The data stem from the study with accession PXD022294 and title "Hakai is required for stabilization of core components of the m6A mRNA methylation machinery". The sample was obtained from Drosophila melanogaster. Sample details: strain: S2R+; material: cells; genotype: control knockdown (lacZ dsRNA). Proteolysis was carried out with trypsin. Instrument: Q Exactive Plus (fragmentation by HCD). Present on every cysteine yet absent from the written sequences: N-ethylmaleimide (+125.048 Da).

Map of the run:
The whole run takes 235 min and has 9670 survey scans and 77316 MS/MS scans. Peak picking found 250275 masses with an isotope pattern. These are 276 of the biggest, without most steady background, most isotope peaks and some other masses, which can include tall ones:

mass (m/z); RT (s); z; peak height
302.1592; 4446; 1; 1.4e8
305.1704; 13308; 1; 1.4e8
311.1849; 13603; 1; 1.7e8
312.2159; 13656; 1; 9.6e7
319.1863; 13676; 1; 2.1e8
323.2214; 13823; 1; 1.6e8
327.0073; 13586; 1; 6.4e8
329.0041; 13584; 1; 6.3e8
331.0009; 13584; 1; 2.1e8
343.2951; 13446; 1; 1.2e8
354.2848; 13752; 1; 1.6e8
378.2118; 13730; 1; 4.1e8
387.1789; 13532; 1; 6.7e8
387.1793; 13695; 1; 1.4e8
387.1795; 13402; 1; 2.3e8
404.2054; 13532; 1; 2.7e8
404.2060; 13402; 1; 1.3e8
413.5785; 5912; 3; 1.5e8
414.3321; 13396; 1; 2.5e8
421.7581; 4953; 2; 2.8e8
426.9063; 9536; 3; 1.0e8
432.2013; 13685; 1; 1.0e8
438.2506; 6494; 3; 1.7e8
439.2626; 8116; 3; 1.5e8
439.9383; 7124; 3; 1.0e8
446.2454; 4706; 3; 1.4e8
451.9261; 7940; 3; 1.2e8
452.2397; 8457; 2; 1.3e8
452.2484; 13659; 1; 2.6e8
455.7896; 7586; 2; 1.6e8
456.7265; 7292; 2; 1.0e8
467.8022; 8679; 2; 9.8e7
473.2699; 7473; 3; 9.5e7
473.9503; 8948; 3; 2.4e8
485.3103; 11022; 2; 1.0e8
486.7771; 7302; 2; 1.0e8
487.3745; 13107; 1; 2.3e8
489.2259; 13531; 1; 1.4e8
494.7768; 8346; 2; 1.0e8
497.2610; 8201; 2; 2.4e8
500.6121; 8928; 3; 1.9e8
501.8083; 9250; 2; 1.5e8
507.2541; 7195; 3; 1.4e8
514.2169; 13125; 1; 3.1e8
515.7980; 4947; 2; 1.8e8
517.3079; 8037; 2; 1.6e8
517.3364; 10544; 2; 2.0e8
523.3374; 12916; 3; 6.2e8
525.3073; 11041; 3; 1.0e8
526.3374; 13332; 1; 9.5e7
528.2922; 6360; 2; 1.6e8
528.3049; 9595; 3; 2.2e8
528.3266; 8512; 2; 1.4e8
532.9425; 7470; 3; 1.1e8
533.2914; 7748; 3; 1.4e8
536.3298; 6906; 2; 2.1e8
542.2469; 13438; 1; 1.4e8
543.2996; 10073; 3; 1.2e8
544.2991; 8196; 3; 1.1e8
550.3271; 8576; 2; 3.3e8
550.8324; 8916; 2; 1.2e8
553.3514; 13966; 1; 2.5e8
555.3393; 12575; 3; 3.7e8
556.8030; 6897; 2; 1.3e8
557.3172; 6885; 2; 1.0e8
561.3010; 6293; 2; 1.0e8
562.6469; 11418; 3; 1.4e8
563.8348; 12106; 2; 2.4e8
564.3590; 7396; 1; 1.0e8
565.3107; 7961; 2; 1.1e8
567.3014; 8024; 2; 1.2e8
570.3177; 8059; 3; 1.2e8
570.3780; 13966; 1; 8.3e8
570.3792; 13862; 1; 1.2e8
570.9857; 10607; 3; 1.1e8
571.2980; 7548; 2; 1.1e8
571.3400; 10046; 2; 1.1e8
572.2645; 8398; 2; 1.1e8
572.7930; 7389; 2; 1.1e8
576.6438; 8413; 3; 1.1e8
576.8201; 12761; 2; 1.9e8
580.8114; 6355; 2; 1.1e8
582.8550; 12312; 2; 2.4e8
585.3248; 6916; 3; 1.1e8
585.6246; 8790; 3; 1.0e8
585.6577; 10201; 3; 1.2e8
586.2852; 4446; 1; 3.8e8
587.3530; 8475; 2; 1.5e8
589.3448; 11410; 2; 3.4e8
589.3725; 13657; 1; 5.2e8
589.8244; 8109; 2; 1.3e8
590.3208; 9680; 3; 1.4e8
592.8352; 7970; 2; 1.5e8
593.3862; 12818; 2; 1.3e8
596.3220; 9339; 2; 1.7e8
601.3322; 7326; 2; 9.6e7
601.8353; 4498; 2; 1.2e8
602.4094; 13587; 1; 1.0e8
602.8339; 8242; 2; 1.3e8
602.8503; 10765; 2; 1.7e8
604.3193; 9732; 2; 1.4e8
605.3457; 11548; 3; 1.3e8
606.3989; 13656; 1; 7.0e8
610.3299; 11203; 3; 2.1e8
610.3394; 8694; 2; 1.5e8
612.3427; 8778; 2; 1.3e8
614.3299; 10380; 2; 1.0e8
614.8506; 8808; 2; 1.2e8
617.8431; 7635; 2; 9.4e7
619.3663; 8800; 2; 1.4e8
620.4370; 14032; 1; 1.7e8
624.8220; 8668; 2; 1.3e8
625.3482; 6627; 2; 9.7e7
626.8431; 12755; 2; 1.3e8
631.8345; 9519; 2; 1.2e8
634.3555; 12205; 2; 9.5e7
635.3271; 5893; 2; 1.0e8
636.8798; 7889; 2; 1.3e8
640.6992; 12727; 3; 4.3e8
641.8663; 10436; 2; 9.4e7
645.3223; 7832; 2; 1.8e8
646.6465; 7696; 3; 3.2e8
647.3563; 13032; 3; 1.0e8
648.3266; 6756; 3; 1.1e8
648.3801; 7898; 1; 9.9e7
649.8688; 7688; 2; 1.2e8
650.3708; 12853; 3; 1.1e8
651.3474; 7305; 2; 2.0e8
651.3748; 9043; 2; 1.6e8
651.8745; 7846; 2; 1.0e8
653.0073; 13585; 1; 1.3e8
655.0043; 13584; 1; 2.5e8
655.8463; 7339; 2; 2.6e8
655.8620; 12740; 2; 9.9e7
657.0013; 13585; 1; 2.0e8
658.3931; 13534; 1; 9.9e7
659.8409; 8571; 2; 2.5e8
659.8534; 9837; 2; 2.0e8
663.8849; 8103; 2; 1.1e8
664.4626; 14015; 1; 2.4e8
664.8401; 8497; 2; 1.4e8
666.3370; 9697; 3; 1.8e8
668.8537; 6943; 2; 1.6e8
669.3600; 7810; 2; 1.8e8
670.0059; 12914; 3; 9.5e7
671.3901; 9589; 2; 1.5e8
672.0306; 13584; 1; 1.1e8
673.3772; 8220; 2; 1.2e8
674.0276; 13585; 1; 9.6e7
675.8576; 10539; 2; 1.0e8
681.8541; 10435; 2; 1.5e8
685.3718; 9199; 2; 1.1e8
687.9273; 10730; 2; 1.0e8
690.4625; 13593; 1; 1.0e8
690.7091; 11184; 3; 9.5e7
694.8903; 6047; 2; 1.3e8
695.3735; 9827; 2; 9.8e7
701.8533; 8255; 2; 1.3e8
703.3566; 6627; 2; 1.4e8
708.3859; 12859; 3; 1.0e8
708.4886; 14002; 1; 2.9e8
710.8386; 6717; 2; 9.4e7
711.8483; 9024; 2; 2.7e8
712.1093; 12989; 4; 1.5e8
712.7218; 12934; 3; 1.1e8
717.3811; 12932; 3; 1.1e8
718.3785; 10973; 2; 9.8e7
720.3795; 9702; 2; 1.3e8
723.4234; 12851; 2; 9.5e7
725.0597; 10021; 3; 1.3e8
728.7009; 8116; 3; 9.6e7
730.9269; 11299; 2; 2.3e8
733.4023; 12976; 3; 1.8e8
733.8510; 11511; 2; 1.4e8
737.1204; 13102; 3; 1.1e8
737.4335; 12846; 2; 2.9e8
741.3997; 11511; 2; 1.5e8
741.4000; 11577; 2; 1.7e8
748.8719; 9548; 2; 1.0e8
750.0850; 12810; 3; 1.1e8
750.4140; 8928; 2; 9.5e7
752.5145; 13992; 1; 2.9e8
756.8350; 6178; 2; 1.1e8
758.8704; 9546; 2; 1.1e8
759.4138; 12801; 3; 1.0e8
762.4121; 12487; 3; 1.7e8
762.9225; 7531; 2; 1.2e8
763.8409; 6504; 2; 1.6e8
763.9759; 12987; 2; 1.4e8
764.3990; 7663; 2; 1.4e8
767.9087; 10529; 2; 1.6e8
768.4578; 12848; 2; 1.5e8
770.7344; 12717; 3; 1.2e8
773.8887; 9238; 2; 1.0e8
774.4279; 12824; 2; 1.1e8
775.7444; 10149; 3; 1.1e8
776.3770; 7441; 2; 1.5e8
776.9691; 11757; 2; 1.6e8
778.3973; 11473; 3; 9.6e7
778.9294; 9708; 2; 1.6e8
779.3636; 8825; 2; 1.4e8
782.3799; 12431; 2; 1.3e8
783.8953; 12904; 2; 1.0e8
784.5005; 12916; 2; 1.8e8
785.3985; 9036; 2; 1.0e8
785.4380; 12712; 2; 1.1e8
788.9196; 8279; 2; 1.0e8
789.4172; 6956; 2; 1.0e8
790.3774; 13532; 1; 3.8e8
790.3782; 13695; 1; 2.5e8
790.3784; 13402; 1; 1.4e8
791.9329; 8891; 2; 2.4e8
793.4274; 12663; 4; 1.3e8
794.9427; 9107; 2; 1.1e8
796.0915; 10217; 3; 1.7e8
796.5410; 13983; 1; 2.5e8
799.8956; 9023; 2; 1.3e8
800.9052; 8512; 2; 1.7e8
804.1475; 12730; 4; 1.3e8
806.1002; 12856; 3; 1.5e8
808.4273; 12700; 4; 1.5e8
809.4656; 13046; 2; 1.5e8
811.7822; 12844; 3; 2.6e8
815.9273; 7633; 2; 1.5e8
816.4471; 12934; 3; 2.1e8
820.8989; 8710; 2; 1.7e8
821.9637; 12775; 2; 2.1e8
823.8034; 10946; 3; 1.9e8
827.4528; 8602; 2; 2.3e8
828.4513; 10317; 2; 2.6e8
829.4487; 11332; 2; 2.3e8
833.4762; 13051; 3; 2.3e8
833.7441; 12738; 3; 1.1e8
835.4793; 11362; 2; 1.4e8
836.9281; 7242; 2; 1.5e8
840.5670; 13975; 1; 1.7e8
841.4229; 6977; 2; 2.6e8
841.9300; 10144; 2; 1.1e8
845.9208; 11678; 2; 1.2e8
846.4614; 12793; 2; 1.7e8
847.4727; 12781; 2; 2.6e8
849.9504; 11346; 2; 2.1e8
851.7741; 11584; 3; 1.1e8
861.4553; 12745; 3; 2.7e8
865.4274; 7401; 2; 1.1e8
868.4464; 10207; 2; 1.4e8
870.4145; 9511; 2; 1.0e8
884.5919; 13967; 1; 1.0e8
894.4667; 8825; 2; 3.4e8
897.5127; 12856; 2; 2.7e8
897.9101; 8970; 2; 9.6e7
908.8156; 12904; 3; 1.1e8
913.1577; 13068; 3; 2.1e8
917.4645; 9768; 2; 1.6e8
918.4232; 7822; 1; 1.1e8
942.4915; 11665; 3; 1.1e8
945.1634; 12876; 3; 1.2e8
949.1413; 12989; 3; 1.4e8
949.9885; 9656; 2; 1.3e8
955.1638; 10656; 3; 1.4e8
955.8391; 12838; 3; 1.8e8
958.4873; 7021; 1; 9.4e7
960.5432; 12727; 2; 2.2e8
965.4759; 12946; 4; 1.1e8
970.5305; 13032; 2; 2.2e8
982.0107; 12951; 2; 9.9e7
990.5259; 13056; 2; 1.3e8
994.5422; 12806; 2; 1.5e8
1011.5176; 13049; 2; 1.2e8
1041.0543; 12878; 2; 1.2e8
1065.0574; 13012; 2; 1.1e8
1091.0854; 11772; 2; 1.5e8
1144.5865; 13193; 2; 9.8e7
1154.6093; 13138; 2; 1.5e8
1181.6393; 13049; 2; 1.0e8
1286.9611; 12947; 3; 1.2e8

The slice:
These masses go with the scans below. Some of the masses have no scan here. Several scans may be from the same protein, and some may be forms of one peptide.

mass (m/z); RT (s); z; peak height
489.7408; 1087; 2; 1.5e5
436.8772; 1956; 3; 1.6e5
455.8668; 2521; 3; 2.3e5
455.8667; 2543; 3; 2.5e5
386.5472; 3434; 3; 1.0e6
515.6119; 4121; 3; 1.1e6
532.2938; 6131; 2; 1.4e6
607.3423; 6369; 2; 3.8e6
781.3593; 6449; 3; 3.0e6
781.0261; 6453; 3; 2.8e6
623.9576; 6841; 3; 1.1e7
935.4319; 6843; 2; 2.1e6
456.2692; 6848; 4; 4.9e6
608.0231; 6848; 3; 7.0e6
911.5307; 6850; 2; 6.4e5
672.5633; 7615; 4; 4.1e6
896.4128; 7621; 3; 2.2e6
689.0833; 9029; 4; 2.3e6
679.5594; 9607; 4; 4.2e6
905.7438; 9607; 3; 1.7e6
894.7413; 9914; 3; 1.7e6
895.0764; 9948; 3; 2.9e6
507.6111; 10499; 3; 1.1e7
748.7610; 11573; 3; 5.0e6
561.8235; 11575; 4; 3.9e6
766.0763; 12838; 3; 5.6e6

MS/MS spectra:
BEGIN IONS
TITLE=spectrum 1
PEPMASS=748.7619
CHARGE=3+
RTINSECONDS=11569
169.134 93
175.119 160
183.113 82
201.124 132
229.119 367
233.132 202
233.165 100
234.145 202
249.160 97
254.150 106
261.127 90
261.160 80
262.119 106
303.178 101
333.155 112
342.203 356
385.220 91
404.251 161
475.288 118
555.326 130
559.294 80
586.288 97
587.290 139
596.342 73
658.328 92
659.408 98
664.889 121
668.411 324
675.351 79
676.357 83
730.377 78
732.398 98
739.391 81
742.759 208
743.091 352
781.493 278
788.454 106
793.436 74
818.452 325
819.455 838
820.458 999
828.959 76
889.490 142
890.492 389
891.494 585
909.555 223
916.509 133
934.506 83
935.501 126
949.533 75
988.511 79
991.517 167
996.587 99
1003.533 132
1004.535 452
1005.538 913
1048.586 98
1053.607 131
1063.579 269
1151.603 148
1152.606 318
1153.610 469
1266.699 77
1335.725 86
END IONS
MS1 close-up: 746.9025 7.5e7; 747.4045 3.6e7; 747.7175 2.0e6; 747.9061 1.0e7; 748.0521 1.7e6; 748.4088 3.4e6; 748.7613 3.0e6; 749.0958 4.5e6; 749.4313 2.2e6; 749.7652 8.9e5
Fragment annotation: y2 +SK = 234.145, y4 +GL = 404.251, y5 +A = 475.288, y7 +AL = 659.408, y8 +E = 788.454, y9 +Q = 916.509, y10 +F = 1063.579, y11(2+) +K = 596.342, y13 +SG = 1335.725, y14(2+) +Q = 732.398, b3 +RLD = 385.220, b5 +VA = 555.326, b6 +L = 668.411, b7 +L = 781.493, b8 +Q = 909.555, b9 +S = 996.587, b10 +G = 1053.607, b12(2+) +KF = 664.889, b14(2+) +QE = 793.436, b15(2+) +A = 828.959, b18(2+) +LAG = 949.533, p-H2O(3+) = 742.759, p-NH3(3+) = 743.091
Top candidate: RLDVALLQSGKFQEALAGLSK (prob. 0.99)
From: Short stop, isoform H (shot, A1Z9J3)

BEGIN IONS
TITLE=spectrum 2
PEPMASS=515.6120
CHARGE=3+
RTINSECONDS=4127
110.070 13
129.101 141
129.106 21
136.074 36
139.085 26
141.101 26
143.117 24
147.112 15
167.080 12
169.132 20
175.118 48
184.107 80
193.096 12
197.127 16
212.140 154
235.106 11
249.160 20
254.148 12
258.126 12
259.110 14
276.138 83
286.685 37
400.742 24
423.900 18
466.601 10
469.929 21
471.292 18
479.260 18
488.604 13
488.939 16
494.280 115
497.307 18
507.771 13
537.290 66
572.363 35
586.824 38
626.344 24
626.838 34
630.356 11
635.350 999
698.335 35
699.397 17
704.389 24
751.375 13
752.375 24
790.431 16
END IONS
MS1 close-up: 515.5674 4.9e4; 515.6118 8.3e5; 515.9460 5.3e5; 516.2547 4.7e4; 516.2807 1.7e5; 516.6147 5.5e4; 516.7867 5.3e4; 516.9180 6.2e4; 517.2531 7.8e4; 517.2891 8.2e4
Fragment annotation: y1 +R = 175.118, y4 +QIR = 572.363, y4(2+) = 286.685, y6(2+) +LD = 400.742, y9(2+) +GSE = 537.290, y10(2+) +V = 586.824, y11(2+) +P = 635.350, y11(3+) = 423.900, y12(2+) +K = 699.397, y12(3+) = 466.601, b2 +M[Oxidation]K = 276.138, y11-H2O(2+) = 626.344, y11-NH3(2+) = 626.838, b2-CH4SO = 212.140, b2-H2O = 258.126, b2-NH3 = 259.110, p-CH4SO(3+) = 494.280, PV-CO internal = 169.132, PV internal = 197.127, PVG internal = 254.148
Top candidate: M[Oxidation]KPVGSELDQIRR (prob. 0.99)
From: Short stop, isoform H (shot, A1Z9J3)

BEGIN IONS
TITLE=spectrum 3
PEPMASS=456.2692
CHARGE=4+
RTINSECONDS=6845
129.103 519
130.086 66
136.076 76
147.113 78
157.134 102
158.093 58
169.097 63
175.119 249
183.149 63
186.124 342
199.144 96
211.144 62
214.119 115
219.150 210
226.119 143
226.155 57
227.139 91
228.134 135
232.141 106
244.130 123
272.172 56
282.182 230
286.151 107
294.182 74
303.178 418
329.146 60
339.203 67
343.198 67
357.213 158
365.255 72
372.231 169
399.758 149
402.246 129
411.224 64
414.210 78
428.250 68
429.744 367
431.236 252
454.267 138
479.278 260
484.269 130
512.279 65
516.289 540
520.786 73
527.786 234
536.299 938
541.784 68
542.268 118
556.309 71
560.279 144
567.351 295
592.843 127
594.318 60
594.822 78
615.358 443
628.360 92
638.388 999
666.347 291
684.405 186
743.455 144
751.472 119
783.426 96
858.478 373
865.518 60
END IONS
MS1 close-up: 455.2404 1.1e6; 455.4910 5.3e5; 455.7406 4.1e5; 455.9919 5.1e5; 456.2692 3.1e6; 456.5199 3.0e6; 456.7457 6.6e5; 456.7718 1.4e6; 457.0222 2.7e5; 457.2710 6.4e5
Fragment annotation: y1 +R = 175.119, y2 +G = 232.141, y3 +A = 303.178, y4 +V = 402.246, y5 +N = 516.289, y6 +V = 615.358, y7 +K = 743.455, y7(2+) = 372.231, y8 +D = 858.478, y8(2+) = 429.744, y9(2+) +V = 479.278, y10(2+) +N = 536.299, y11(2+) +I = 592.843, y12(2+) +A = 628.360, b3 +KVE = 357.213, b4 +P = 454.267, b5 +L = 567.351, b6 +A = 638.388, b7 +I = 751.472, b8 +N = 865.518, y1-NH3 = 158.093, y3-NH3 = 286.151, y10-NH3(2+) = 527.786, b2-NH3 = 211.144, b3-H2O = 339.203, NV-CO internal = 186.124, NV internal = 214.119, IN internal = 228.134, DK internal = 244.130, PLA internal = 282.182, NVD internal = 329.146, VDK internal = 343.198, EPLA internal = 411.224
Top candidate: KVEPLAINVDKVNVAGR (prob. 0.99)
From: Short stop, isoform H (shot, A1Z9J3)

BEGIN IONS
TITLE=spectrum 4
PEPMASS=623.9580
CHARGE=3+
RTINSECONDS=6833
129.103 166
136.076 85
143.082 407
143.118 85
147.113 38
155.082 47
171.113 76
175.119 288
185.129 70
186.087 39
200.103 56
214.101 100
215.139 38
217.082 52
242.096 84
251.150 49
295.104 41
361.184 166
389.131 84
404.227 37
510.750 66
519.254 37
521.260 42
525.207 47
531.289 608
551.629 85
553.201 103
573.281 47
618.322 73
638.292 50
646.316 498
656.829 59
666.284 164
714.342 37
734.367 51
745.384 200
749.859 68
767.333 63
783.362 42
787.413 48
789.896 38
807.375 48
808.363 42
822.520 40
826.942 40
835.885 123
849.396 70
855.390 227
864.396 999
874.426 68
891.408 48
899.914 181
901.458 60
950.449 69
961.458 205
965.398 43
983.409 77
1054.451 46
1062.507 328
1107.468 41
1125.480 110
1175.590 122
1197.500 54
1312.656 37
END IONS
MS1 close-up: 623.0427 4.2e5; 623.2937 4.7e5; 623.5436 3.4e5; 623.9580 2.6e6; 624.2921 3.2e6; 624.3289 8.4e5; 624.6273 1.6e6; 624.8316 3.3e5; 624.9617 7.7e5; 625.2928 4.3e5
Fragment annotation: y1 +R = 175.119, y3 +AD = 361.184, y5 +GL = 531.289, y6 +D = 646.316, y7 +V = 745.384, y8 +E = 874.426, y9 +S = 961.458, y10 +T = 1062.507, y11 +L = 1175.590, y12 +H = 1312.656, y12(2+) = 656.829, y13(2+) +D = 714.342, y14(2+) +A = 749.859, y15(2+) +D = 807.375, y16(2+) +G = 835.885, y17(2+) +G = 864.396, y18(2+) +A = 899.914, b2 +AA = 143.082, b3 +G = 200.103, b9 = 808.363, b12 +TSE = 1125.480, y17-H2O(2+) = 855.390, b12-H2O = 1107.468, GL-CO internal = 143.118, GL internal = 171.113, LA internal = 185.129, AGG internal = 186.087, LT internal = 215.139, SE internal = 217.082, HL internal = 251.150
Top candidate: AAGGDADHLTSEVDGLADR (prob. 0.99)
From: Short stop, isoform H (shot, A1Z9J3)

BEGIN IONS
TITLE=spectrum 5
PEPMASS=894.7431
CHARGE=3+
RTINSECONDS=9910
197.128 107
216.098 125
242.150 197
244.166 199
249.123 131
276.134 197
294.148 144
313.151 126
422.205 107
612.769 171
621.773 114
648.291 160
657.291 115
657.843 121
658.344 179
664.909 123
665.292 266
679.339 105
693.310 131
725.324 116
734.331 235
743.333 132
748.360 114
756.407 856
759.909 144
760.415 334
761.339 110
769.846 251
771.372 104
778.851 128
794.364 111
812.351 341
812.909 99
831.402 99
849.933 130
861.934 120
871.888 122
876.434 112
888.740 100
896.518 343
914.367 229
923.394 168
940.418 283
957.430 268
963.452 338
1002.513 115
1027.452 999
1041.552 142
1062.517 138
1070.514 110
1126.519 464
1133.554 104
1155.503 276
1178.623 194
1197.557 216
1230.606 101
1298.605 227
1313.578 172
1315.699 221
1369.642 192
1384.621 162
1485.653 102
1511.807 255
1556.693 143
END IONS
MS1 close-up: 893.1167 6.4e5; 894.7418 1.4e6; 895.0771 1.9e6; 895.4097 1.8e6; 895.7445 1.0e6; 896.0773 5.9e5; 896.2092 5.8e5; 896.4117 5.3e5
Fragment annotation: y2 +M[Oxidation]K = 294.148, y3 +Q = 422.205, y5 +NE = 665.292, y6 +F = 812.351, y7 +Q = 940.418, y9 +VS = 1126.519, y10 +A = 1197.557, y11 +T = 1298.605, y12 +A = 1369.642, b7 = 914.367, b8 +L = 1027.452, b9 +Q = 1155.503, b10(2+) +S = 621.773, b11 +A = 1313.578, b11(2+) = 657.291, b12 +A = 1384.621, b13 +T = 1485.653, b13(2+) = 743.333, b14 +A = 1556.693, b14(2+) = 778.851, y6-CH4SO = 748.360, y7-NH3 = 923.394, y8-CH4SO = 963.452, y9-CH4SO = 1062.517, y10-CH4SO = 1133.554, b10-H2O(2+) = 612.769, b11-H2O(2+) = 648.291, b13-H2O(2+) = 734.331, b14-H2O(2+) = 769.846, p-H2O(3+) = 888.740, QS internal = 216.098, LQ internal = 242.150, QF internal = 276.134
Top candidate: LDDRCGELQSAATAVSQFNEQM[Oxidation]K (prob. 0.99)
From: Short stop, isoform H (shot, A1Z9J3)

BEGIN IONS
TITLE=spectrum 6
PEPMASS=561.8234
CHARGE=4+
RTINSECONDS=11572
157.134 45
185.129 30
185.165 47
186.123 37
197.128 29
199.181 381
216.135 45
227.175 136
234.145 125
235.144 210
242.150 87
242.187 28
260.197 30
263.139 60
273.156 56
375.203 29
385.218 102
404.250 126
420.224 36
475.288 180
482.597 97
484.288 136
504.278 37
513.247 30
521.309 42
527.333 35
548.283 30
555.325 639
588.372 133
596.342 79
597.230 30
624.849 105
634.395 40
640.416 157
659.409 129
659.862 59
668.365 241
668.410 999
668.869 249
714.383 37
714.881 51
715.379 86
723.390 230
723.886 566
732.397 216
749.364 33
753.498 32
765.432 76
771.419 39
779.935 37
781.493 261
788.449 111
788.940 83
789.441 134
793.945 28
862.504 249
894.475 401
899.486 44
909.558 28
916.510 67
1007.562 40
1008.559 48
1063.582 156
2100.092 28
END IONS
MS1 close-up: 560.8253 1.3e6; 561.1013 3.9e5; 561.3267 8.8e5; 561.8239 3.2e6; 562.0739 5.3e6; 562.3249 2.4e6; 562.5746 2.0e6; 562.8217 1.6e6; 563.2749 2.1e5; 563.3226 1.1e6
Same neutral mass as scan 1, at another charge and at about the same time. Recurring here: scan 1's y4, y5, y7, y8, y9, y10, y11(2+) and y14(2+).
Fragment annotation: y2 +SK = 234.145, y4 +GL = 404.250, y5 +A = 475.288, y6 +L = 588.372, y7 +A = 659.409, y8 +E = 788.449, y9 +Q = 916.510, y10 +F = 1063.582, y11(2+) +K = 596.342, y12(2+) +G = 624.849, y13(2+) +S = 668.365, y14(2+) +Q = 732.397, y15(2+) +L = 788.940, b3 +RLD = 385.218, b4 +V = 484.288, b5 +A = 555.325, b6 +L = 668.410, b7 +L = 781.493, b8 +Q = 909.558, y2-H2O = 216.135, y8-NH3 = 771.419, y9-NH3 = 899.486, y14-H2O(2+) = 723.390, y14-NH3(2+) = 723.886, y15-H2O(2+) = 779.935, a5 = 527.333, a6 = 640.416, a7 = 753.498, AL-CO internal = 157.134, AL internal = 185.129, GK internal = 186.123, LL-CO internal = 199.181, LL internal = 227.175, LQ internal = 242.150, SGK internal = 273.156, SGKF internal = 420.224, y13(2+)+i = 668.869, y15(2+)+i = 789.441
Top candidate: RLDVALLQSGKFQEALAGLSK (prob. 0.99)
From: Short stop, isoform H (shot, A1Z9J3)

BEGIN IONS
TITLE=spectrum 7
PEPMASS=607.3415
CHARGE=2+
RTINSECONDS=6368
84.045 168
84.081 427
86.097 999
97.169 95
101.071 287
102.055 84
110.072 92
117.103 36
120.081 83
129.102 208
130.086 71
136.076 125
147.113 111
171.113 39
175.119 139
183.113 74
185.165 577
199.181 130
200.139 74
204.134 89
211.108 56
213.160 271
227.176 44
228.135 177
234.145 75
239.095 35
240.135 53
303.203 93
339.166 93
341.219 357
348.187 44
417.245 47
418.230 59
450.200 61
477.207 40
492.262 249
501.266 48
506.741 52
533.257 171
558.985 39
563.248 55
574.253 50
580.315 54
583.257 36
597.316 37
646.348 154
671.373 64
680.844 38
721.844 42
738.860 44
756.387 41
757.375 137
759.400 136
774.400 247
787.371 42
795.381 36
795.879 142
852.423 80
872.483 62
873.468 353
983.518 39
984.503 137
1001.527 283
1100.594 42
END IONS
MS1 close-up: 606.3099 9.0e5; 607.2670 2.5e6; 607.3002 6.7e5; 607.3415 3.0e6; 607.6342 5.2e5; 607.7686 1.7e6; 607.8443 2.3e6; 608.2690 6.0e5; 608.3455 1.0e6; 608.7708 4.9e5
Fragment annotation: y1 +K = 147.113, y2 +G = 204.134, y3 +V = 303.203, y4 +D = 418.230, y5 +D = 533.257, y7 +QI = 774.400, y8 +V = 873.468, y9 +Q = 1001.527, y9(2+) = 501.266, y10 +V = 1100.594, b2 +IV = 213.160, b3 +Q = 341.219, y1-H2O = 129.102, y1-NH3 = 130.086, y7-H2O = 756.387, y7-NH3 = 757.375, y9-H2O = 983.518, y9-NH3 = 984.503, y9-H2O(2+) = 492.262, a2 = 185.165, VQ-CO internal = 200.139, VQ internal = 228.135, immonium Q-NH3 = 84.045, immonium K-NH3 = 84.081, immonium L/I = 86.097, immonium Q = 101.071
Top candidate: IVQVQIDDVGK (prob. 0.99)
From: Short stop, isoform H (shot, A1Z9J3)

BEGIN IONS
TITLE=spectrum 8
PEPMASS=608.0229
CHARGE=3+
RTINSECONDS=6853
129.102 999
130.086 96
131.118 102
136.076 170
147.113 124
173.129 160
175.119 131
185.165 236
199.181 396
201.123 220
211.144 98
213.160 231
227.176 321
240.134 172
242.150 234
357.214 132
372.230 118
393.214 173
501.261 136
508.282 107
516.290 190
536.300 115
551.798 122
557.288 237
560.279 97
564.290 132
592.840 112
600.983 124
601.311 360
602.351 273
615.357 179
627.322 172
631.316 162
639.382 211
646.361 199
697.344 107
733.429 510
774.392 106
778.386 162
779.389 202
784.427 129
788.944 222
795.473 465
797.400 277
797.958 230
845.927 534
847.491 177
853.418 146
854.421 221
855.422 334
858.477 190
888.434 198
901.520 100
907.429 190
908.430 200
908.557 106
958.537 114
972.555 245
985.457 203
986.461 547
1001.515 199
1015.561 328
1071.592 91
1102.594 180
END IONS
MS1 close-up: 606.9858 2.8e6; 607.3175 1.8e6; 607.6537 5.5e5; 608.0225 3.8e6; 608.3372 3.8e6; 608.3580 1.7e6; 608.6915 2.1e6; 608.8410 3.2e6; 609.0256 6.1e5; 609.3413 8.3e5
The same neutral mass as scan 3, in a different charge state and at about the same time. Recurring here: that scan's b3, y1, y5, y6, y7(2+), y8, y10(2+) and y11(2+).
Fragment annotation: y1 +R = 175.119, y5 = 516.290, y6 +V = 615.357, y7(2+) +K = 372.230, y8 +D = 858.477, y10 +NV = 1071.592, y10(2+) = 536.300, y11(2+) +I = 592.840, y14(2+) +PLA = 733.429, y16(2+) +VE = 847.491, b3 +KVE = 357.214, y15-H2O(2+) = 788.944, b2-NH3 = 211.144, p-NH3(3+) = 602.351
Top candidate: KVEPLAINVDKVNVAGR (prob. 0.99)
From: Short stop, isoform H (shot, A1Z9J3)
Likely also present: KPSLEEVKEFAEQQR, 3+, precursor 606.65. Ions: y4 = 560.279, y5 = 631.316, y6 = 778.386, y7 = 907.429

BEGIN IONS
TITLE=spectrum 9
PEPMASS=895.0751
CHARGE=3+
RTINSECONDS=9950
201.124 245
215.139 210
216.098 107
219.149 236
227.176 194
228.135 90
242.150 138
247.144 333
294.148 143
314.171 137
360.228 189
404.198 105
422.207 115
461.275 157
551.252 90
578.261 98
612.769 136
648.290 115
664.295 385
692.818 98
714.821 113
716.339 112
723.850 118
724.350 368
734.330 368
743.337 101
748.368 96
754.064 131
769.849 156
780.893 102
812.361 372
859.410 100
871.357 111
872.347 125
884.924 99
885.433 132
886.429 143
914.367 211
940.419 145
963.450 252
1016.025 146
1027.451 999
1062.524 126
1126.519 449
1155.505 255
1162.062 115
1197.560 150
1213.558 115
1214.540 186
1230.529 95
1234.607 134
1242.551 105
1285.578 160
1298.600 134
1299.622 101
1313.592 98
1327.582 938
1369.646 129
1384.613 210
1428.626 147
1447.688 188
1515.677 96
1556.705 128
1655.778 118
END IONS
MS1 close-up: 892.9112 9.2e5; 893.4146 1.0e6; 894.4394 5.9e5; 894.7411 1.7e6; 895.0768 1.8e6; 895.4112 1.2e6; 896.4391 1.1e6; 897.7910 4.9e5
Fragment annotation: y2 +M[Oxidation]K = 294.148, y3 +Q = 422.207, y4 +E = 551.252, y6 +FN = 812.361, y7 +Q = 940.419, y9 +VS = 1126.519, y10 +A = 1197.560, y11 +T = 1298.600, y12 +A = 1369.646, y16(2+) = 884.924, b7 = 914.367, b8 +L = 1027.451, b9 +Q = 1155.505, b9(2+) = 578.261, b10 +S = 1242.551, b11 +A = 1313.592, b12 +A = 1384.613, b12(2+) = 692.818, b13(2+) +T = 743.337, b14 +A = 1556.705, b15 +V = 1655.778, y3-H2O = 404.198, y6-CH4SO = 748.368, y8-CH4SO = 963.450, y9-CH4SO = 1062.524, y11-CH4SO = 1234.607, b10-H2O(2+) = 612.769, b11-H2O(2+) = 648.290, b13-H2O(2+) = 734.330, b14-H2O(2+) = 769.849, a2 = 201.124, a10 = 1214.540, a11 = 1285.578, QS internal = 216.098, LQ internal = 242.150, y16(2+)+i = 885.433
Top candidate: LDDRCGELQSAATAVSQFNEQM[Oxidation]K picked at isotope +1 (prob. 0.99)
From: Short stop, isoform H (shot, A1Z9J3)

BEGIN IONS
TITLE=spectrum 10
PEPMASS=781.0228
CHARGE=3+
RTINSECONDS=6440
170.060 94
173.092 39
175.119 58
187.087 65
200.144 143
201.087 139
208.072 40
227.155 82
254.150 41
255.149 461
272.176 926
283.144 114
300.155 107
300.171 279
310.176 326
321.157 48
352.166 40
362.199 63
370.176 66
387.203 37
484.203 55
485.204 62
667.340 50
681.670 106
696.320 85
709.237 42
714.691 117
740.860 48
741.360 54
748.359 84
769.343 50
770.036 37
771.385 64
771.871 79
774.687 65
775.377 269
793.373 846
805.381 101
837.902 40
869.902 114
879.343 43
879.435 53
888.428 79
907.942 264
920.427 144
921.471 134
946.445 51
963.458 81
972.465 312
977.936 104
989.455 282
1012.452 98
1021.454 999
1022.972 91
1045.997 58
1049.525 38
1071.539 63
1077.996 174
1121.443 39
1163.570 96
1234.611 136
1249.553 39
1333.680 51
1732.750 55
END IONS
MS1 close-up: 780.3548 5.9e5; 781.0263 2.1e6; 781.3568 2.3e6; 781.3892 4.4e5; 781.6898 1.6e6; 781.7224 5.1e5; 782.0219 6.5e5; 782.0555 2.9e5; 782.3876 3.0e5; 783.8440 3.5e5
Fragment annotation: y2 +YK = 310.176, y6 = 696.320, y7 +P = 793.373, y8 +K = 921.471, y9 +Q = 1049.525, y10 +N = 1163.570, y11 +A = 1234.611, y12 +V = 1333.680, y12(2+) = 667.340, y13(2+) +M[Oxidation] = 740.860, y14(2+) +E = 805.381, y15(2+) +E = 869.902, y16(2+) +T = 920.427, y17(2+) +D = 977.936, y18(2+) +S = 1021.454, y19(2+) +L = 1077.996, b2 +WL = 300.171, b3 +S = 387.203, y15-CH4SO(2+) = 837.902, y16-CH4SO(2+) = 888.428, y18-CH4SO(2+) = 989.455, y18-H2O(2+) = 1012.452, y19-CH4SO(2+) = 1045.997, a2 = 272.176, PPSSD internal = 484.203, y13(2+)+i = 741.360
Top candidate: WLSDTEEM[Oxidation]VANQKPPSSDYK (prob. 0.99)
From: Short stop, isoform H (shot, A1Z9J3)

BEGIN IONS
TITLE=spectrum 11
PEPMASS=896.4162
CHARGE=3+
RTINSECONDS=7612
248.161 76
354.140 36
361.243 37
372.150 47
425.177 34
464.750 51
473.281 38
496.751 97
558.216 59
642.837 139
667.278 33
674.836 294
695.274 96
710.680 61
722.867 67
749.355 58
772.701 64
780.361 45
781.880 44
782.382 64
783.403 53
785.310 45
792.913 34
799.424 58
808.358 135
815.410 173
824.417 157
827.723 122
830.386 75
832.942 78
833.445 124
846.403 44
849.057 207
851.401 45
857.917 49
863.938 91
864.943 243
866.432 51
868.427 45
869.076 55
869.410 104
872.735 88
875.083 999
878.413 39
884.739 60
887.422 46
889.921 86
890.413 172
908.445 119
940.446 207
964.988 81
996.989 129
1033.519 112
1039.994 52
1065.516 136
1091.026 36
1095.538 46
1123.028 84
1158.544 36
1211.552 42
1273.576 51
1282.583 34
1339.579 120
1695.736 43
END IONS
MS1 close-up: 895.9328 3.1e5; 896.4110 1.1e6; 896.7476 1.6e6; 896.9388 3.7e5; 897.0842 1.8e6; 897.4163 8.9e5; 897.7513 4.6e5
Relative to scan 4, the neutral mass is about 817.37 Da heavier. The peaks in common include scan 4's b9. Shifted by that mass, divided by the ion's charge: scan 4's y12(2+) to 1065.516 (y19(2+) here), y13(2+) to 1123.028 (y20(2+) here), y14(2+) to 1158.544 (y21(2+) here).
Fragment annotation: y4 = 473.281, y8(2+) = 496.751, y12(2+) = 674.836, y14(2+) +VD = 781.880, y15(2+) +E = 846.403, y16(2+) +S = 889.921, y17(2+) +T = 940.446, y18(2+) +L = 996.989, y19(2+) +H = 1065.516, y20(2+) +D = 1123.028, y21(2+) +A = 1158.544, y24(3+) +GGD = 849.057, y25(3+) +A = 872.735, b5 = 372.150, b7 +AD = 558.216, b8 +H = 695.274, b9 +L = 808.358, b14 = 1339.579, b18 = 1695.736, y8-CH4SO(2+) = 464.750, y12-CH4SO(2+) = 642.837, y16-CH4SO(2+) = 857.917, y17-CH4SO(2+) = 908.445, y18-CH4SO(2+) = 964.988, y19-CH4SO(2+) = 1033.519, y20-CH4SO(2+) = 1091.026, b5-H2O = 354.140, b6-H2O = 425.177, a8 = 667.278, a9 = 780.361, p-CH4SO(3+) = 875.083, p-H2O(3+) = 890.413, y14(2+)+i = 782.382
Top candidate: AAGGDADHLTSEVDGLADRM[Oxidation]SELQGR (prob. 0.90)
From: Short stop, isoform H (shot, A1Z9J3)

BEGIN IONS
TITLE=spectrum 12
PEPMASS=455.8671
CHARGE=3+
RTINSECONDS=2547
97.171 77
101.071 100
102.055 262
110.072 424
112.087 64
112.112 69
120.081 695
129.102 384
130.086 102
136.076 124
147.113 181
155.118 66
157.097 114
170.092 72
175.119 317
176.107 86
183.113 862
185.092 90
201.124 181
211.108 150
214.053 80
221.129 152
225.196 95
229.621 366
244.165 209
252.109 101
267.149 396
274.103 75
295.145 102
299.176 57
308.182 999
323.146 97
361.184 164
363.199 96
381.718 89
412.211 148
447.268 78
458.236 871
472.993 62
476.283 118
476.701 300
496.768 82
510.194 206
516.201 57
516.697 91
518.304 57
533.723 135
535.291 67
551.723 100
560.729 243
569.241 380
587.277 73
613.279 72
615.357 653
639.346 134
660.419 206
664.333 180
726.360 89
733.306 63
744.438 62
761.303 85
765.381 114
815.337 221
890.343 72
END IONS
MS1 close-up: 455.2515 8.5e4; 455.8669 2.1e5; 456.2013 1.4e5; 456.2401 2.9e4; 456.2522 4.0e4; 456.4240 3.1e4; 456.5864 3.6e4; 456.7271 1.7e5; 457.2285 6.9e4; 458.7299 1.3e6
Fragment annotation: y1 +R = 175.119, y3 +GE = 361.184, y4 +P = 458.236, y4(2+) = 229.621, y5 +E = 587.277, y6 +C = 815.337, y7(2+) +H = 476.701, y8(2+) +N = 533.723, y9(2+) +A = 569.241, y9-NH3(2+) = 560.729, b2-H2O = 211.108, b6-H2O = 761.303, b7-H2O = 890.343, a1 = 102.055, a2 = 201.124, ANH internal = 323.146, immonium H = 110.072, immonium R-NH3 = 112.087
Top candidate: EVANHCEPGER (prob. 0.99)
From: Short stop, isoform H (shot, A1Z9J3)

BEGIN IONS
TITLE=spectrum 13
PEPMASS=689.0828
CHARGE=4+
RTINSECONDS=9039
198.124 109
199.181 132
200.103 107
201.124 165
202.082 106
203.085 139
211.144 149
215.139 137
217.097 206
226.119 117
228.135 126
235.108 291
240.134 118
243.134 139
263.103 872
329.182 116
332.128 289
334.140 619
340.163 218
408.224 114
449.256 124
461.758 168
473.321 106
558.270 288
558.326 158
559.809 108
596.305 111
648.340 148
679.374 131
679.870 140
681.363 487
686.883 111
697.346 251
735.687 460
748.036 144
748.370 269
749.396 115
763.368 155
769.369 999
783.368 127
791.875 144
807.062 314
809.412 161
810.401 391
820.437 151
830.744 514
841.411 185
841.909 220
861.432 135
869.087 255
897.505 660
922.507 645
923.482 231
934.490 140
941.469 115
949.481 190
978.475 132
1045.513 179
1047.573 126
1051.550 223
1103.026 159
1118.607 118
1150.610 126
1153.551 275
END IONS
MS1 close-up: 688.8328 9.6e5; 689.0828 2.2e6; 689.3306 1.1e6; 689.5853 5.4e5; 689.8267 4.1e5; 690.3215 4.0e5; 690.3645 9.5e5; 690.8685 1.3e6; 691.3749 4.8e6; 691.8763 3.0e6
Fragment annotation: y4 = 473.321, y6 +M[Oxidation]E = 749.396, y7 +A = 820.437, y8 +E = 949.481, y10(2+) +LE = 596.305, y18(2+) = 1045.513, y18(3+) = 697.346, y19(2+) +D = 1103.026, y19(3+) = 735.687, y20(2+) +T = 1153.551, y20(3+) = 769.369, y21(3+) +L = 807.062, y22(3+) +A = 830.744, y23(3+) +D = 869.087, b2 +FD = 263.103, b3 +A = 334.140, a2 = 235.108
Top candidate: FDALTDGAEQRELDLEEAM[Oxidation]EVAKR picked at isotope +1 (prob. 0.90)
From: Short stop, isoform H (shot, A1Z9J3)

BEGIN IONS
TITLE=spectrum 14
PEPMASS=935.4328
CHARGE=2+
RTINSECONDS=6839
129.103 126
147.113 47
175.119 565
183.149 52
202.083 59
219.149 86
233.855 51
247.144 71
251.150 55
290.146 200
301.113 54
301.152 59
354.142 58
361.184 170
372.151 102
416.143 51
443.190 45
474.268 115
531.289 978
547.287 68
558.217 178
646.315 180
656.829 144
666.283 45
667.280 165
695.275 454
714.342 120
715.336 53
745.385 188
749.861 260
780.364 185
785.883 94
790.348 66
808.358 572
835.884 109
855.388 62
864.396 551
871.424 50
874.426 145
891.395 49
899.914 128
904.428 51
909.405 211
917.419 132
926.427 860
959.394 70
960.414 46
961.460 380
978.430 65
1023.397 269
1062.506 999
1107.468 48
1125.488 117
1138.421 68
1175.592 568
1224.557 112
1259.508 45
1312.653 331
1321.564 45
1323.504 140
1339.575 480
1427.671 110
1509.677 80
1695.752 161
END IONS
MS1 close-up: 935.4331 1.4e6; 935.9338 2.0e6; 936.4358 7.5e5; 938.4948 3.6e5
The same neutral mass as scan 4, in a different charge state and at about the same time. Recurring here: scan 4's y11, y12, y12(2+), y13(2+), y14(2+), y16(2+), y17(2+) and y18(2+).
Fragment annotation: y1 +R = 175.119, y2 +D = 290.146, y3 +A = 361.184, y4 +L = 474.268, y5 +G = 531.289, y6 +D = 646.315, y7 +V = 745.385, y8 +E = 874.426, y9 +S = 961.460, y10 +T = 1062.506, y11 +L = 1175.592, y12 +H = 1312.653, y12(2+) = 656.829, y13 +D = 1427.671, y13(2+) = 714.342, y14(2+) +A = 749.861, y16(2+) +GD = 835.884, y17(2+) +G = 864.396, y18(2+) +A = 899.914, b5 = 372.151, b6 +A = 443.190, b7 +D = 558.217, b8 +H = 695.275, b9 +L = 808.358, b10 +T = 909.405, b12 +SE = 1125.488, b13 +V = 1224.557, b14 +D = 1339.575, b16 +GL = 1509.677, b18 +AD = 1695.752, y17-H2O(2+) = 855.388, b5-H2O = 354.142, b9-H2O = 790.348, b10-H2O = 891.395, b11-H2O = 978.430, b12-H2O = 1107.468, b14-H2O = 1321.564, a8 = 667.280, a9 = 780.364, p-H2O(2+) = 926.427, HL internal = 251.150, AGGD internal = 301.113
Top candidate: AAGGDADHLTSEVDGLADR (prob. 0.99)
From: Short stop, isoform H (shot, A1Z9J3)

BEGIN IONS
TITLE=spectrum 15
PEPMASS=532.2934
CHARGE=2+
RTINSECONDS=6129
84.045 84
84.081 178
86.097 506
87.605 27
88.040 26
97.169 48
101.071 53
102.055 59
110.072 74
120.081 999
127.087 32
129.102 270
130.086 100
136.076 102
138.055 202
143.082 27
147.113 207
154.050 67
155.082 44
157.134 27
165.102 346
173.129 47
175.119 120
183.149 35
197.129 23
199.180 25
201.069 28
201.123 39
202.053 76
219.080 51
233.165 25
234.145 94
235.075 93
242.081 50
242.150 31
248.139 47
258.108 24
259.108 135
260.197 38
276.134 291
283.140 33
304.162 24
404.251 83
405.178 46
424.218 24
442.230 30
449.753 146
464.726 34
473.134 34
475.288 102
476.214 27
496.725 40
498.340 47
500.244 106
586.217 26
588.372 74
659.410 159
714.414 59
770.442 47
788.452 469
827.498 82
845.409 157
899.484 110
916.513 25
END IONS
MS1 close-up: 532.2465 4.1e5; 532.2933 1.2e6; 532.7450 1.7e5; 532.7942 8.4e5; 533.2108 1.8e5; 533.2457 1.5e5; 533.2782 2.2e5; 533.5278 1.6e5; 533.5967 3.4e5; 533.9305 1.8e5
Against scan 1, the neutral mass is about 1180.69 Da lighter. Recurring here: scan 1's y2, y4, y5, y7, y8 and y9.
Fragment annotation: y1 +K = 147.113, y2 +S = 234.145, y4 +GL = 404.251, y5 +A = 475.288, y6 +L = 588.372, y7 +A = 659.410, y8 +E = 788.452, y9 +Q = 916.513, b2 +FQ = 276.134, b3 +E = 405.178, b4 +A = 476.214, y1-H2O = 129.102, y1-NH3 = 130.086, y8-H2O = 770.442, y9-NH3 = 899.484, y9-H2O(2+) = 449.753, b2-NH3 = 259.108, a2 = 248.139, LS-CO internal = 173.129, LS internal = 201.123, LAG internal = 242.150, QE internal = 258.108, QEAL internal = 442.230, immonium E-H2O = 84.045, immonium K-NH3 = 84.081, immonium L/I = 86.097, immonium Q = 101.071, immonium E = 102.055, immonium F = 120.081
Top candidate: FQEALAGLSK (prob. 0.99)
From: Short stop, isoform H (shot, A1Z9J3)

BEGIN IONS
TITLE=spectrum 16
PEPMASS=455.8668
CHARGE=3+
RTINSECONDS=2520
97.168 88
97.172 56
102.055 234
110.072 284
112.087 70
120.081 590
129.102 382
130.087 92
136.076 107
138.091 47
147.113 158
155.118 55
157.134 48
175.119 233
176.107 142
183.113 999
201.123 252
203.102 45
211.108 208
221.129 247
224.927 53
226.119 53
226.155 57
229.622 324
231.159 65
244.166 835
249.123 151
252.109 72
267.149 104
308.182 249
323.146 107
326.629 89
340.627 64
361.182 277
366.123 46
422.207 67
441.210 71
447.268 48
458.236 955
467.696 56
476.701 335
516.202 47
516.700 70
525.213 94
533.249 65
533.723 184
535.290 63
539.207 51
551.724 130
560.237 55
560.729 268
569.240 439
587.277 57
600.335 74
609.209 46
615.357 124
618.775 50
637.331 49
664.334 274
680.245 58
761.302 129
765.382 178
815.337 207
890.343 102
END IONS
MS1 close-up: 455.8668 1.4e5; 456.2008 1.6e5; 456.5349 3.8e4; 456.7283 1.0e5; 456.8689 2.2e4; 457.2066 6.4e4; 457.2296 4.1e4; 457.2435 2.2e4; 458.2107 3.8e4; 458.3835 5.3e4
The same precursor as scan 12 and at about the same time. Shared peaks include that scan's y3, y4, y4(2+), y5, y6, y7(2+), y8(2+) and y9(2+).
Fragment annotation: y1 +R = 175.119, y3 +GE = 361.182, y4 +P = 458.236, y4(2+) = 229.622, y5 +E = 587.277, y6 +C = 815.337, y7(2+) +H = 476.701, y8(2+) +N = 533.723, y9(2+) +A = 569.240, y10(2+) +V = 618.775, y4-NH3 = 441.210, y7-H2O(2+) = 467.696, y8-NH3(2+) = 525.213, y9-H2O(2+) = 560.237, y9-NH3(2+) = 560.729, b2-H2O = 211.108, b5-H2O = 533.249, b6-H2O = 761.302, b7-H2O = 890.343, a1 = 102.055, a2 = 201.123, NH internal = 252.109, ANH internal = 323.146, HC internal = 366.123, NHCE internal = 609.209, immonium H = 110.072, immonium R-NH3 = 112.087
Top candidate: EVANHCEPGER (prob. 0.99)
From: Short stop, isoform H (shot, A1Z9J3)

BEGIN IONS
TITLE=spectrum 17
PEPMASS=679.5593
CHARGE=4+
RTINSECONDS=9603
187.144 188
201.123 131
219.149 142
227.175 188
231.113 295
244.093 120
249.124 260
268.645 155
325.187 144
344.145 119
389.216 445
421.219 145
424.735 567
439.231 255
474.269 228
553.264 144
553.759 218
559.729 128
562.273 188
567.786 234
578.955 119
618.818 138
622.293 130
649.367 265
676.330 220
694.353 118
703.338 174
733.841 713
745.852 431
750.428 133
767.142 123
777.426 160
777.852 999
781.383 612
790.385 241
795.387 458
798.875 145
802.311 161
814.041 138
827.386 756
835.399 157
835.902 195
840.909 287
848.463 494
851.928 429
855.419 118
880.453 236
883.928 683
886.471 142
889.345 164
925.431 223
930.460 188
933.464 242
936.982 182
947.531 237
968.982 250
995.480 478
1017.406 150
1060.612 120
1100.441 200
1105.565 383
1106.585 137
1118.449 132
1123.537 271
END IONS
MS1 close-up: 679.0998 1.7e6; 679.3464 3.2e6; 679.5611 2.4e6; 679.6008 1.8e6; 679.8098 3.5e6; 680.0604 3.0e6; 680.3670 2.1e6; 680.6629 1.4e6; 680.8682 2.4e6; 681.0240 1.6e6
Fragment annotation: y5 = 694.353, y6 +S = 781.383, y7 +V = 880.453, y8 +D = 995.480, y9 +Q = 1123.537, y9(2+) = 562.273, y10(2+) +I = 618.818, y11(2+) +D = 676.330, y12(2+) +D = 733.841, y13(2+) +L = 790.385, y14(2+) +T = 840.909, y9-H2O(2+) = 553.264, y9-NH3(2+) = 553.759, b6-H2O = 802.311, b7-H2O = 889.345, b8-H2O = 1017.406, b9-H2O = 1118.449, b9-H2O(2+) = 559.729, a2 = 249.124, LDD internal = 344.145
Top candidate: EFYDHQSQTLDDIQDVSDEFKR (prob. 0.90)
From: Short stop, isoform H (shot, A1Z9J3)

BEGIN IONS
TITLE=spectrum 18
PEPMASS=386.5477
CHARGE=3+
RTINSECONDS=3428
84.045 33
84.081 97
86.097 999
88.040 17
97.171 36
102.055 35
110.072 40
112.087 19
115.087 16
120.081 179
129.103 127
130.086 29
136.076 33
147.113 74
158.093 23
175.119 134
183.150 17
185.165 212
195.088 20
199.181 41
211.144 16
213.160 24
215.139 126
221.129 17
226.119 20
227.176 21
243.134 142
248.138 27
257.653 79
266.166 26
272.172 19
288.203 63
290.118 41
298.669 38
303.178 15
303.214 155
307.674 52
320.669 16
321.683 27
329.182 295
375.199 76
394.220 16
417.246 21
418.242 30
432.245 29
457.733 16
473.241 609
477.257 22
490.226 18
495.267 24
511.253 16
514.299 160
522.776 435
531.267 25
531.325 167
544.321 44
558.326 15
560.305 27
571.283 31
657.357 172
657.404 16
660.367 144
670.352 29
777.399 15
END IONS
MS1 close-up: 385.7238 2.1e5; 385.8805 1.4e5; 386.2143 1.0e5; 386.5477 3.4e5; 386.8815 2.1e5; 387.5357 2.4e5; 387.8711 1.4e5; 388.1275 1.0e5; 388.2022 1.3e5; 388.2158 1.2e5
Fragment annotation: y1 +R = 175.119, y3 +AE = 375.199, y4 +D = 490.226, y8(2+) = 473.241, y9(2+) +V = 522.776, b2 +LV = 213.160, y1-NH3 = 158.093, a2 = 185.165, LE-CO internal = 215.139, LE internal = 243.134, immonium E-H2O = 84.045, immonium L/I = 86.097, immonium D = 88.040, immonium E = 102.055, immonium R-NH3 = 112.087
Top candidate: LVGRLEDAER (prob. 0.80)
From: Short stop, isoform H (shot, A1Z9J3), if the peptide is right

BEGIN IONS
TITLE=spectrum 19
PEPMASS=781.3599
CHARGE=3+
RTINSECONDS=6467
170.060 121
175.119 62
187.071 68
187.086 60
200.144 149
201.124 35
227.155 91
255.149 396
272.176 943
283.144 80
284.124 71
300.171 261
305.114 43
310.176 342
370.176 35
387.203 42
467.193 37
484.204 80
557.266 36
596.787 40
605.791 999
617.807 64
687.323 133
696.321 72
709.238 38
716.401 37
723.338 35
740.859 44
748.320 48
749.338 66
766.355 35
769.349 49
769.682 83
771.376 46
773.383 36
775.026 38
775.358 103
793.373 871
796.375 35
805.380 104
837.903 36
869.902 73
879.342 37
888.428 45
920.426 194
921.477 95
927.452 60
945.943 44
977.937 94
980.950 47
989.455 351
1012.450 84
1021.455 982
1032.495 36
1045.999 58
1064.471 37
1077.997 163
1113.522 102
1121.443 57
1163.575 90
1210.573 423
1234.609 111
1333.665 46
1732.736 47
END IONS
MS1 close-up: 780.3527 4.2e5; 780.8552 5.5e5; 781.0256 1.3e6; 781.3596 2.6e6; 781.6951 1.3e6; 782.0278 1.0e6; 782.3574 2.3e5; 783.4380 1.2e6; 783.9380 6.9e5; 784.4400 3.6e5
Fragment annotation: y2 +YK = 310.176, y6 = 696.321, y7 +P = 793.373, y10 +NQK = 1163.575, y11 +A = 1234.609, y11(2+) = 617.807, y12 +V = 1333.665, y13(2+) +M[Oxidation] = 740.859, y14(2+) +E = 805.380, y15(2+) +E = 869.902, y16(2+) +T = 920.426, y17(2+) +D = 977.937, y18(2+) +S = 1021.455, y19(2+) +L = 1077.997, b2 +WL = 300.171, b3 +S = 387.203, y9-NH3 = 1032.495, y14-CH4SO(2+) = 773.383, y14-H2O(2+) = 796.375, y15-CH4SO(2+) = 837.903, y16-CH4SO(2+) = 888.428, y17-CH4SO(2+) = 945.943, y18-CH4SO(2+) = 989.455, y18-H2O(2+) = 1012.450, y19-CH4SO(2+) = 1045.999, a2 = 272.176, p-H2O(3+) = 775.026, p-NH3(3+) = 775.358, LS internal = 201.124, PPSSD internal = 484.204
Top candidate: WLSDTEEM[Oxidation]VANQKPPSSDYK picked at isotope +1 (prob. 0.99)
From: Short stop, isoform H (shot, A1Z9J3)

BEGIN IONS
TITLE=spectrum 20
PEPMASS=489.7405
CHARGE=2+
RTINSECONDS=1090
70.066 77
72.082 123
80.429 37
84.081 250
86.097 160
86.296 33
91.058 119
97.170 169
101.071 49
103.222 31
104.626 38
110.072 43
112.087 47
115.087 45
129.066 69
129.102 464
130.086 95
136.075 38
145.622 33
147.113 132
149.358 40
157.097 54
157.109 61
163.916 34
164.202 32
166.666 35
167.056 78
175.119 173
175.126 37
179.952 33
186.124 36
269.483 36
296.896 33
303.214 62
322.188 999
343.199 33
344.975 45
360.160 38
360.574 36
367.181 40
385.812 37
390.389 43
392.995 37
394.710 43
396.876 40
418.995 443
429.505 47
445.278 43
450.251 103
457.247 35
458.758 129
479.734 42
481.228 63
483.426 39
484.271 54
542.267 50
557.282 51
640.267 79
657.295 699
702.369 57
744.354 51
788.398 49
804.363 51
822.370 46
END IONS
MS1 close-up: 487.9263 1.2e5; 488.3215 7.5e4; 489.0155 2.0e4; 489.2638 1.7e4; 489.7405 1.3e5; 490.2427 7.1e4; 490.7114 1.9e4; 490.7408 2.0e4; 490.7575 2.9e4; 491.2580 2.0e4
Fragment annotation: y1 +R = 175.119, y2 +F = 322.188, y6 = 822.370, b4 = 542.267, b5 +D = 657.295, b6 +F = 804.363, y1-H2O = 157.109, b5-NH3 = 640.267, p-NH3(2+) = 481.228, immonium Q = 101.071, immonium R-NH3 = 112.087
Top candidate: RQQEDFR (prob. 0.50)
From: Short stop, isoform H (shot, A1Z9J3), if the peptide is right

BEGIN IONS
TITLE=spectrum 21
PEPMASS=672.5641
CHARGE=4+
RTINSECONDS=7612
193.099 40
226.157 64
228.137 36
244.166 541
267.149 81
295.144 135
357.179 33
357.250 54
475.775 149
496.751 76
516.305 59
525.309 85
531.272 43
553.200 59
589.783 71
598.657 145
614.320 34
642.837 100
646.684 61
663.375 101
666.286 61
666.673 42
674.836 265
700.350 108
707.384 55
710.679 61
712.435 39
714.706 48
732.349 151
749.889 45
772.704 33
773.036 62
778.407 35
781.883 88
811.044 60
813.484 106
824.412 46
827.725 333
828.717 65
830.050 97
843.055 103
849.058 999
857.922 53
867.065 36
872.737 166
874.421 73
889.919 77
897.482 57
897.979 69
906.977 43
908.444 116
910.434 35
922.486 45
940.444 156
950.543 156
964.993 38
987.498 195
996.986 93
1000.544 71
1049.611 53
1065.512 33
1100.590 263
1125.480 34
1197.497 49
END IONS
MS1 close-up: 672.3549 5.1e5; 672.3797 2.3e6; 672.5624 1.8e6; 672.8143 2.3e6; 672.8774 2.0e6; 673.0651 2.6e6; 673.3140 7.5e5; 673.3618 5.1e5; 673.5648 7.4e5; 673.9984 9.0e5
The same neutral mass as scan 11, at another charge and at about the same time. Recurring here: scan 11's y12(2+), y14(2+), y16(2+), y17(2+), y18(2+), y19(2+), y24(3+) and y25(3+).
Fragment annotation: y8(2+) = 496.751, y10(2+) +AD = 589.783, y12(2+) +GL = 674.836, y13(2+) +D = 732.349, y14(2+) +V = 781.883, y16(2+) +SE = 889.919, y17(2+) +T = 940.444, y18(2+) +L = 996.986, y19(2+) +H = 1065.512, y19(3+) = 710.679, y21(3+) +AD = 772.704, y22(3+) +D = 811.044, y23(3+) +G = 830.050, y24(3+) +G = 849.058, y25(3+) +A = 872.737, b12 = 1125.480, y12-CH4SO(2+) = 642.837, y13-CH4SO(2+) = 700.350, y14-CH4SO(2+) = 749.889, y16-CH4SO(2+) = 857.922, y17-CH4SO(2+) = 908.444, y18-CH4SO(2+) = 964.993, DGLA internal = 357.179, y21(3+)+i = 773.036
Top candidate: AAGGDADHLTSEVDGLADRM[Oxidation]SELQGR (prob. 0.99)
From: Short stop, isoform H (shot, A1Z9J3)
Likely also present: FFVHTNQLLPK, 2+, precursor 672.38. Ions: y2 = 244.166, b2 = 295.144, y3 = 357.250, b4 = 531.272, y6 = 712.435, y7 = 813.484, b7 = 874.421, y8 = 950.543, b8 = 987.498, y9 = 1049.611, b9 = 1100.590

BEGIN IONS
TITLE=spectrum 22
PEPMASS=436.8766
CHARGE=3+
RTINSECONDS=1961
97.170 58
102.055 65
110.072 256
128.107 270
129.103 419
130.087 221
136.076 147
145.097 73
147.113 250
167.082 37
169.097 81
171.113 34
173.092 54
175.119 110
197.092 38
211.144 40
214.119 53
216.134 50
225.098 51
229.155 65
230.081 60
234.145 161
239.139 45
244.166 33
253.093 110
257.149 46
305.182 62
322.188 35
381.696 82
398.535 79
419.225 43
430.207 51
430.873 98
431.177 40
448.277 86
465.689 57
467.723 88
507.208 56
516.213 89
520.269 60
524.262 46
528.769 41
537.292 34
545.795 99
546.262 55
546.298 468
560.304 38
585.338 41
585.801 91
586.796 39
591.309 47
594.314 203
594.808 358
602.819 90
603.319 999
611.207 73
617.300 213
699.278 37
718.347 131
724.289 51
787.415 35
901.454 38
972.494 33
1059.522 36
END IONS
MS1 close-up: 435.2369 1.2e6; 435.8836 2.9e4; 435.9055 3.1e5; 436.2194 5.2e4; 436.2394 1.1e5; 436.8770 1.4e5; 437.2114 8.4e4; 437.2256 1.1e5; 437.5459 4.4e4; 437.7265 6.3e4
Fragment annotation: y1 +K = 147.113, y4 +STL = 448.277, y5 +H = 585.338, y9(2+) = 528.769, y10(3+) +H = 398.535, b2 +DH = 253.093, b5 +EDN = 611.207, b6 +L = 724.289, b7(2+) +H = 431.177, y1-H2O = 129.103, y1-NH3 = 130.087, b8-H2O(2+) = 465.689, b9-H2O(2+) = 516.213, a2 = 225.098, p-H2O(3+) = 430.873, immonium E = 102.055, immonium H = 110.072
Top candidate: DHEDNLHSTLK (prob. 0.99)
From: Short stop, isoform H (shot, A1Z9J3)

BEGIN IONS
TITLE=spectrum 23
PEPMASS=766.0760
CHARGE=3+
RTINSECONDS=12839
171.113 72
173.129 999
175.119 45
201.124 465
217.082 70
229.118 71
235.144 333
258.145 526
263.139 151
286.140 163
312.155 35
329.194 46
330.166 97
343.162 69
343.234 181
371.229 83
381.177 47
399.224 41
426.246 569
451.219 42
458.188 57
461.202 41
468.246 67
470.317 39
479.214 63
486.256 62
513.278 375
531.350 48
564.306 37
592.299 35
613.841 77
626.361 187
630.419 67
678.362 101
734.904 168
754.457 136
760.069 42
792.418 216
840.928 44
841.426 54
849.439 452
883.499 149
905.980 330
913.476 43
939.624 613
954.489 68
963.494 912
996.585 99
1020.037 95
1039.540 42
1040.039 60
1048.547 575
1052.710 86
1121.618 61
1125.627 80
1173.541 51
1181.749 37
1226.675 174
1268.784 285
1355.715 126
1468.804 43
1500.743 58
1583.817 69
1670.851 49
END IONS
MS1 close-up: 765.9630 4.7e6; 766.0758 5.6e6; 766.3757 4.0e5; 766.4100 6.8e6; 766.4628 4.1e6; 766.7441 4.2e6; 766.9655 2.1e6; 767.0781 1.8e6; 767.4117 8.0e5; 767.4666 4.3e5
Fragment annotation: y1 +R = 175.119, y3 +PG = 329.194, y4 +P = 426.246, y5 +S = 513.278, y6 +L = 626.361, y7 +K = 754.457, y8 +E = 883.499, y9 +I = 996.585, y10 +E = 1125.627, y11 +T = 1226.675, y11(2+) = 613.841, y12 +E = 1355.715, y12(2+) = 678.362, y13 +L = 1468.804, y13(2+) = 734.904, y14 +D = 1583.817, y14(2+) = 792.418, y15(2+) +N = 849.439, y16(2+) +L = 905.980, y17(2+) +D = 963.494, y18(2+) +I = 1020.037, y19(2+) +G = 1048.547, b2 +SL = 201.124, b3 +G = 258.145, b4 +I = 371.229, b5 +D = 486.256, b15 = 1670.851, y15-NH3(2+) = 840.928, y17-H2O(2+) = 954.489, y19-H2O(2+) = 1039.540, y19-NH3(2+) = 1040.039, b5-H2O = 468.246, a2 = 173.129, a4 = 343.234, p-H2O(3+) = 760.069, LG internal = 171.113, ID internal = 229.118, GID internal = 286.140, DLN internal = 343.162, LGID internal = 399.224, DLND internal = 458.188, y15-NH3(2+)+i = 841.426
Top candidate: SLGIDLNDLETEIEKLSPPGR (prob. 0.99)
From: Short stop, isoform H (shot, A1Z9J3)

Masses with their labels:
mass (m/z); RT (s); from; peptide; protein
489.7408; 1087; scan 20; RQQEDFR (only a guess); shot, if the peptide is right
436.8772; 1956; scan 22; DHEDNLHSTLK; shot
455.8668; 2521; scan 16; EVANHCEPGER; shot
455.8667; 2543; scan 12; EVANHCEPGER; shot
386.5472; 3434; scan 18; LVGRLEDAER (uncertain); shot, if the peptide is right
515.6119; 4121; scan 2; M[Oxidation]KPVGSELDQIRR; shot
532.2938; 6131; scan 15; FQEALAGLSK; shot
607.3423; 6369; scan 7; IVQVQIDDVGK; shot
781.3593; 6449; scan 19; WLSDTEEM[Oxidation]VANQKPPSSDYK picked at isotope +1; shot
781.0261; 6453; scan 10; WLSDTEEM[Oxidation]VANQKPPSSDYK; shot
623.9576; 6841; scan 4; AAGGDADHLTSEVDGLADR; shot
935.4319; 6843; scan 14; AAGGDADHLTSEVDGLADR; shot
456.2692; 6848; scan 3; KVEPLAINVDKVNVAGR; shot
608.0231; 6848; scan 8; KVEPLAINVDKVNVAGR; shot
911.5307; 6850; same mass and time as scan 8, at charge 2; KVEPLAINVDKVNVAGR; shot
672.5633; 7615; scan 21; AAGGDADHLTSEVDGLADRM[Oxidation]SELQGR; shot
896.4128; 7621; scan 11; AAGGDADHLTSEVDGLADRM[Oxidation]SELQGR; shot
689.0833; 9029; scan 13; FDALTDGAEQRELDLEEAM[Oxidation]EVAKR picked at isotope +1; shot
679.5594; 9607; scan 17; EFYDHQSQTLDDIQDVSDEFKR; shot
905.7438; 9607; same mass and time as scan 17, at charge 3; EFYDHQSQTLDDIQDVSDEFKR; shot
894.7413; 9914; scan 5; LDDRCGELQSAATAVSQFNEQM[Oxidation]K; shot
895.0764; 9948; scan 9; LDDRCGELQSAATAVSQFNEQM[Oxidation]K picked at isotope +1; shot
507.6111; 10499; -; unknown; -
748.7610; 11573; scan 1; RLDVALLQSGKFQEALAGLSK; shot
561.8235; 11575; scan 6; RLDVALLQSGKFQEALAGLSK; shot
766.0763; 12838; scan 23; SLGIDLNDLETEIEKLSPPGR; shot

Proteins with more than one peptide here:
- Scans 1, 2, 3, 4, 5, 6, 7, 8, 9, 10, 11, 12, 13, 14, 15, 16, 17, 19, 21, 22 and 23: 14 peptides of Short stop, isoform H (shot, A1Z9J3). These scans cover residues 6294-6363, 6367-6377, 6431-6441, 6445-6479, 6491-6507, 6546-6586, 6618-6628 and 6642-6665 of its 8805 residues. Scans 18 and 20 may belong here too.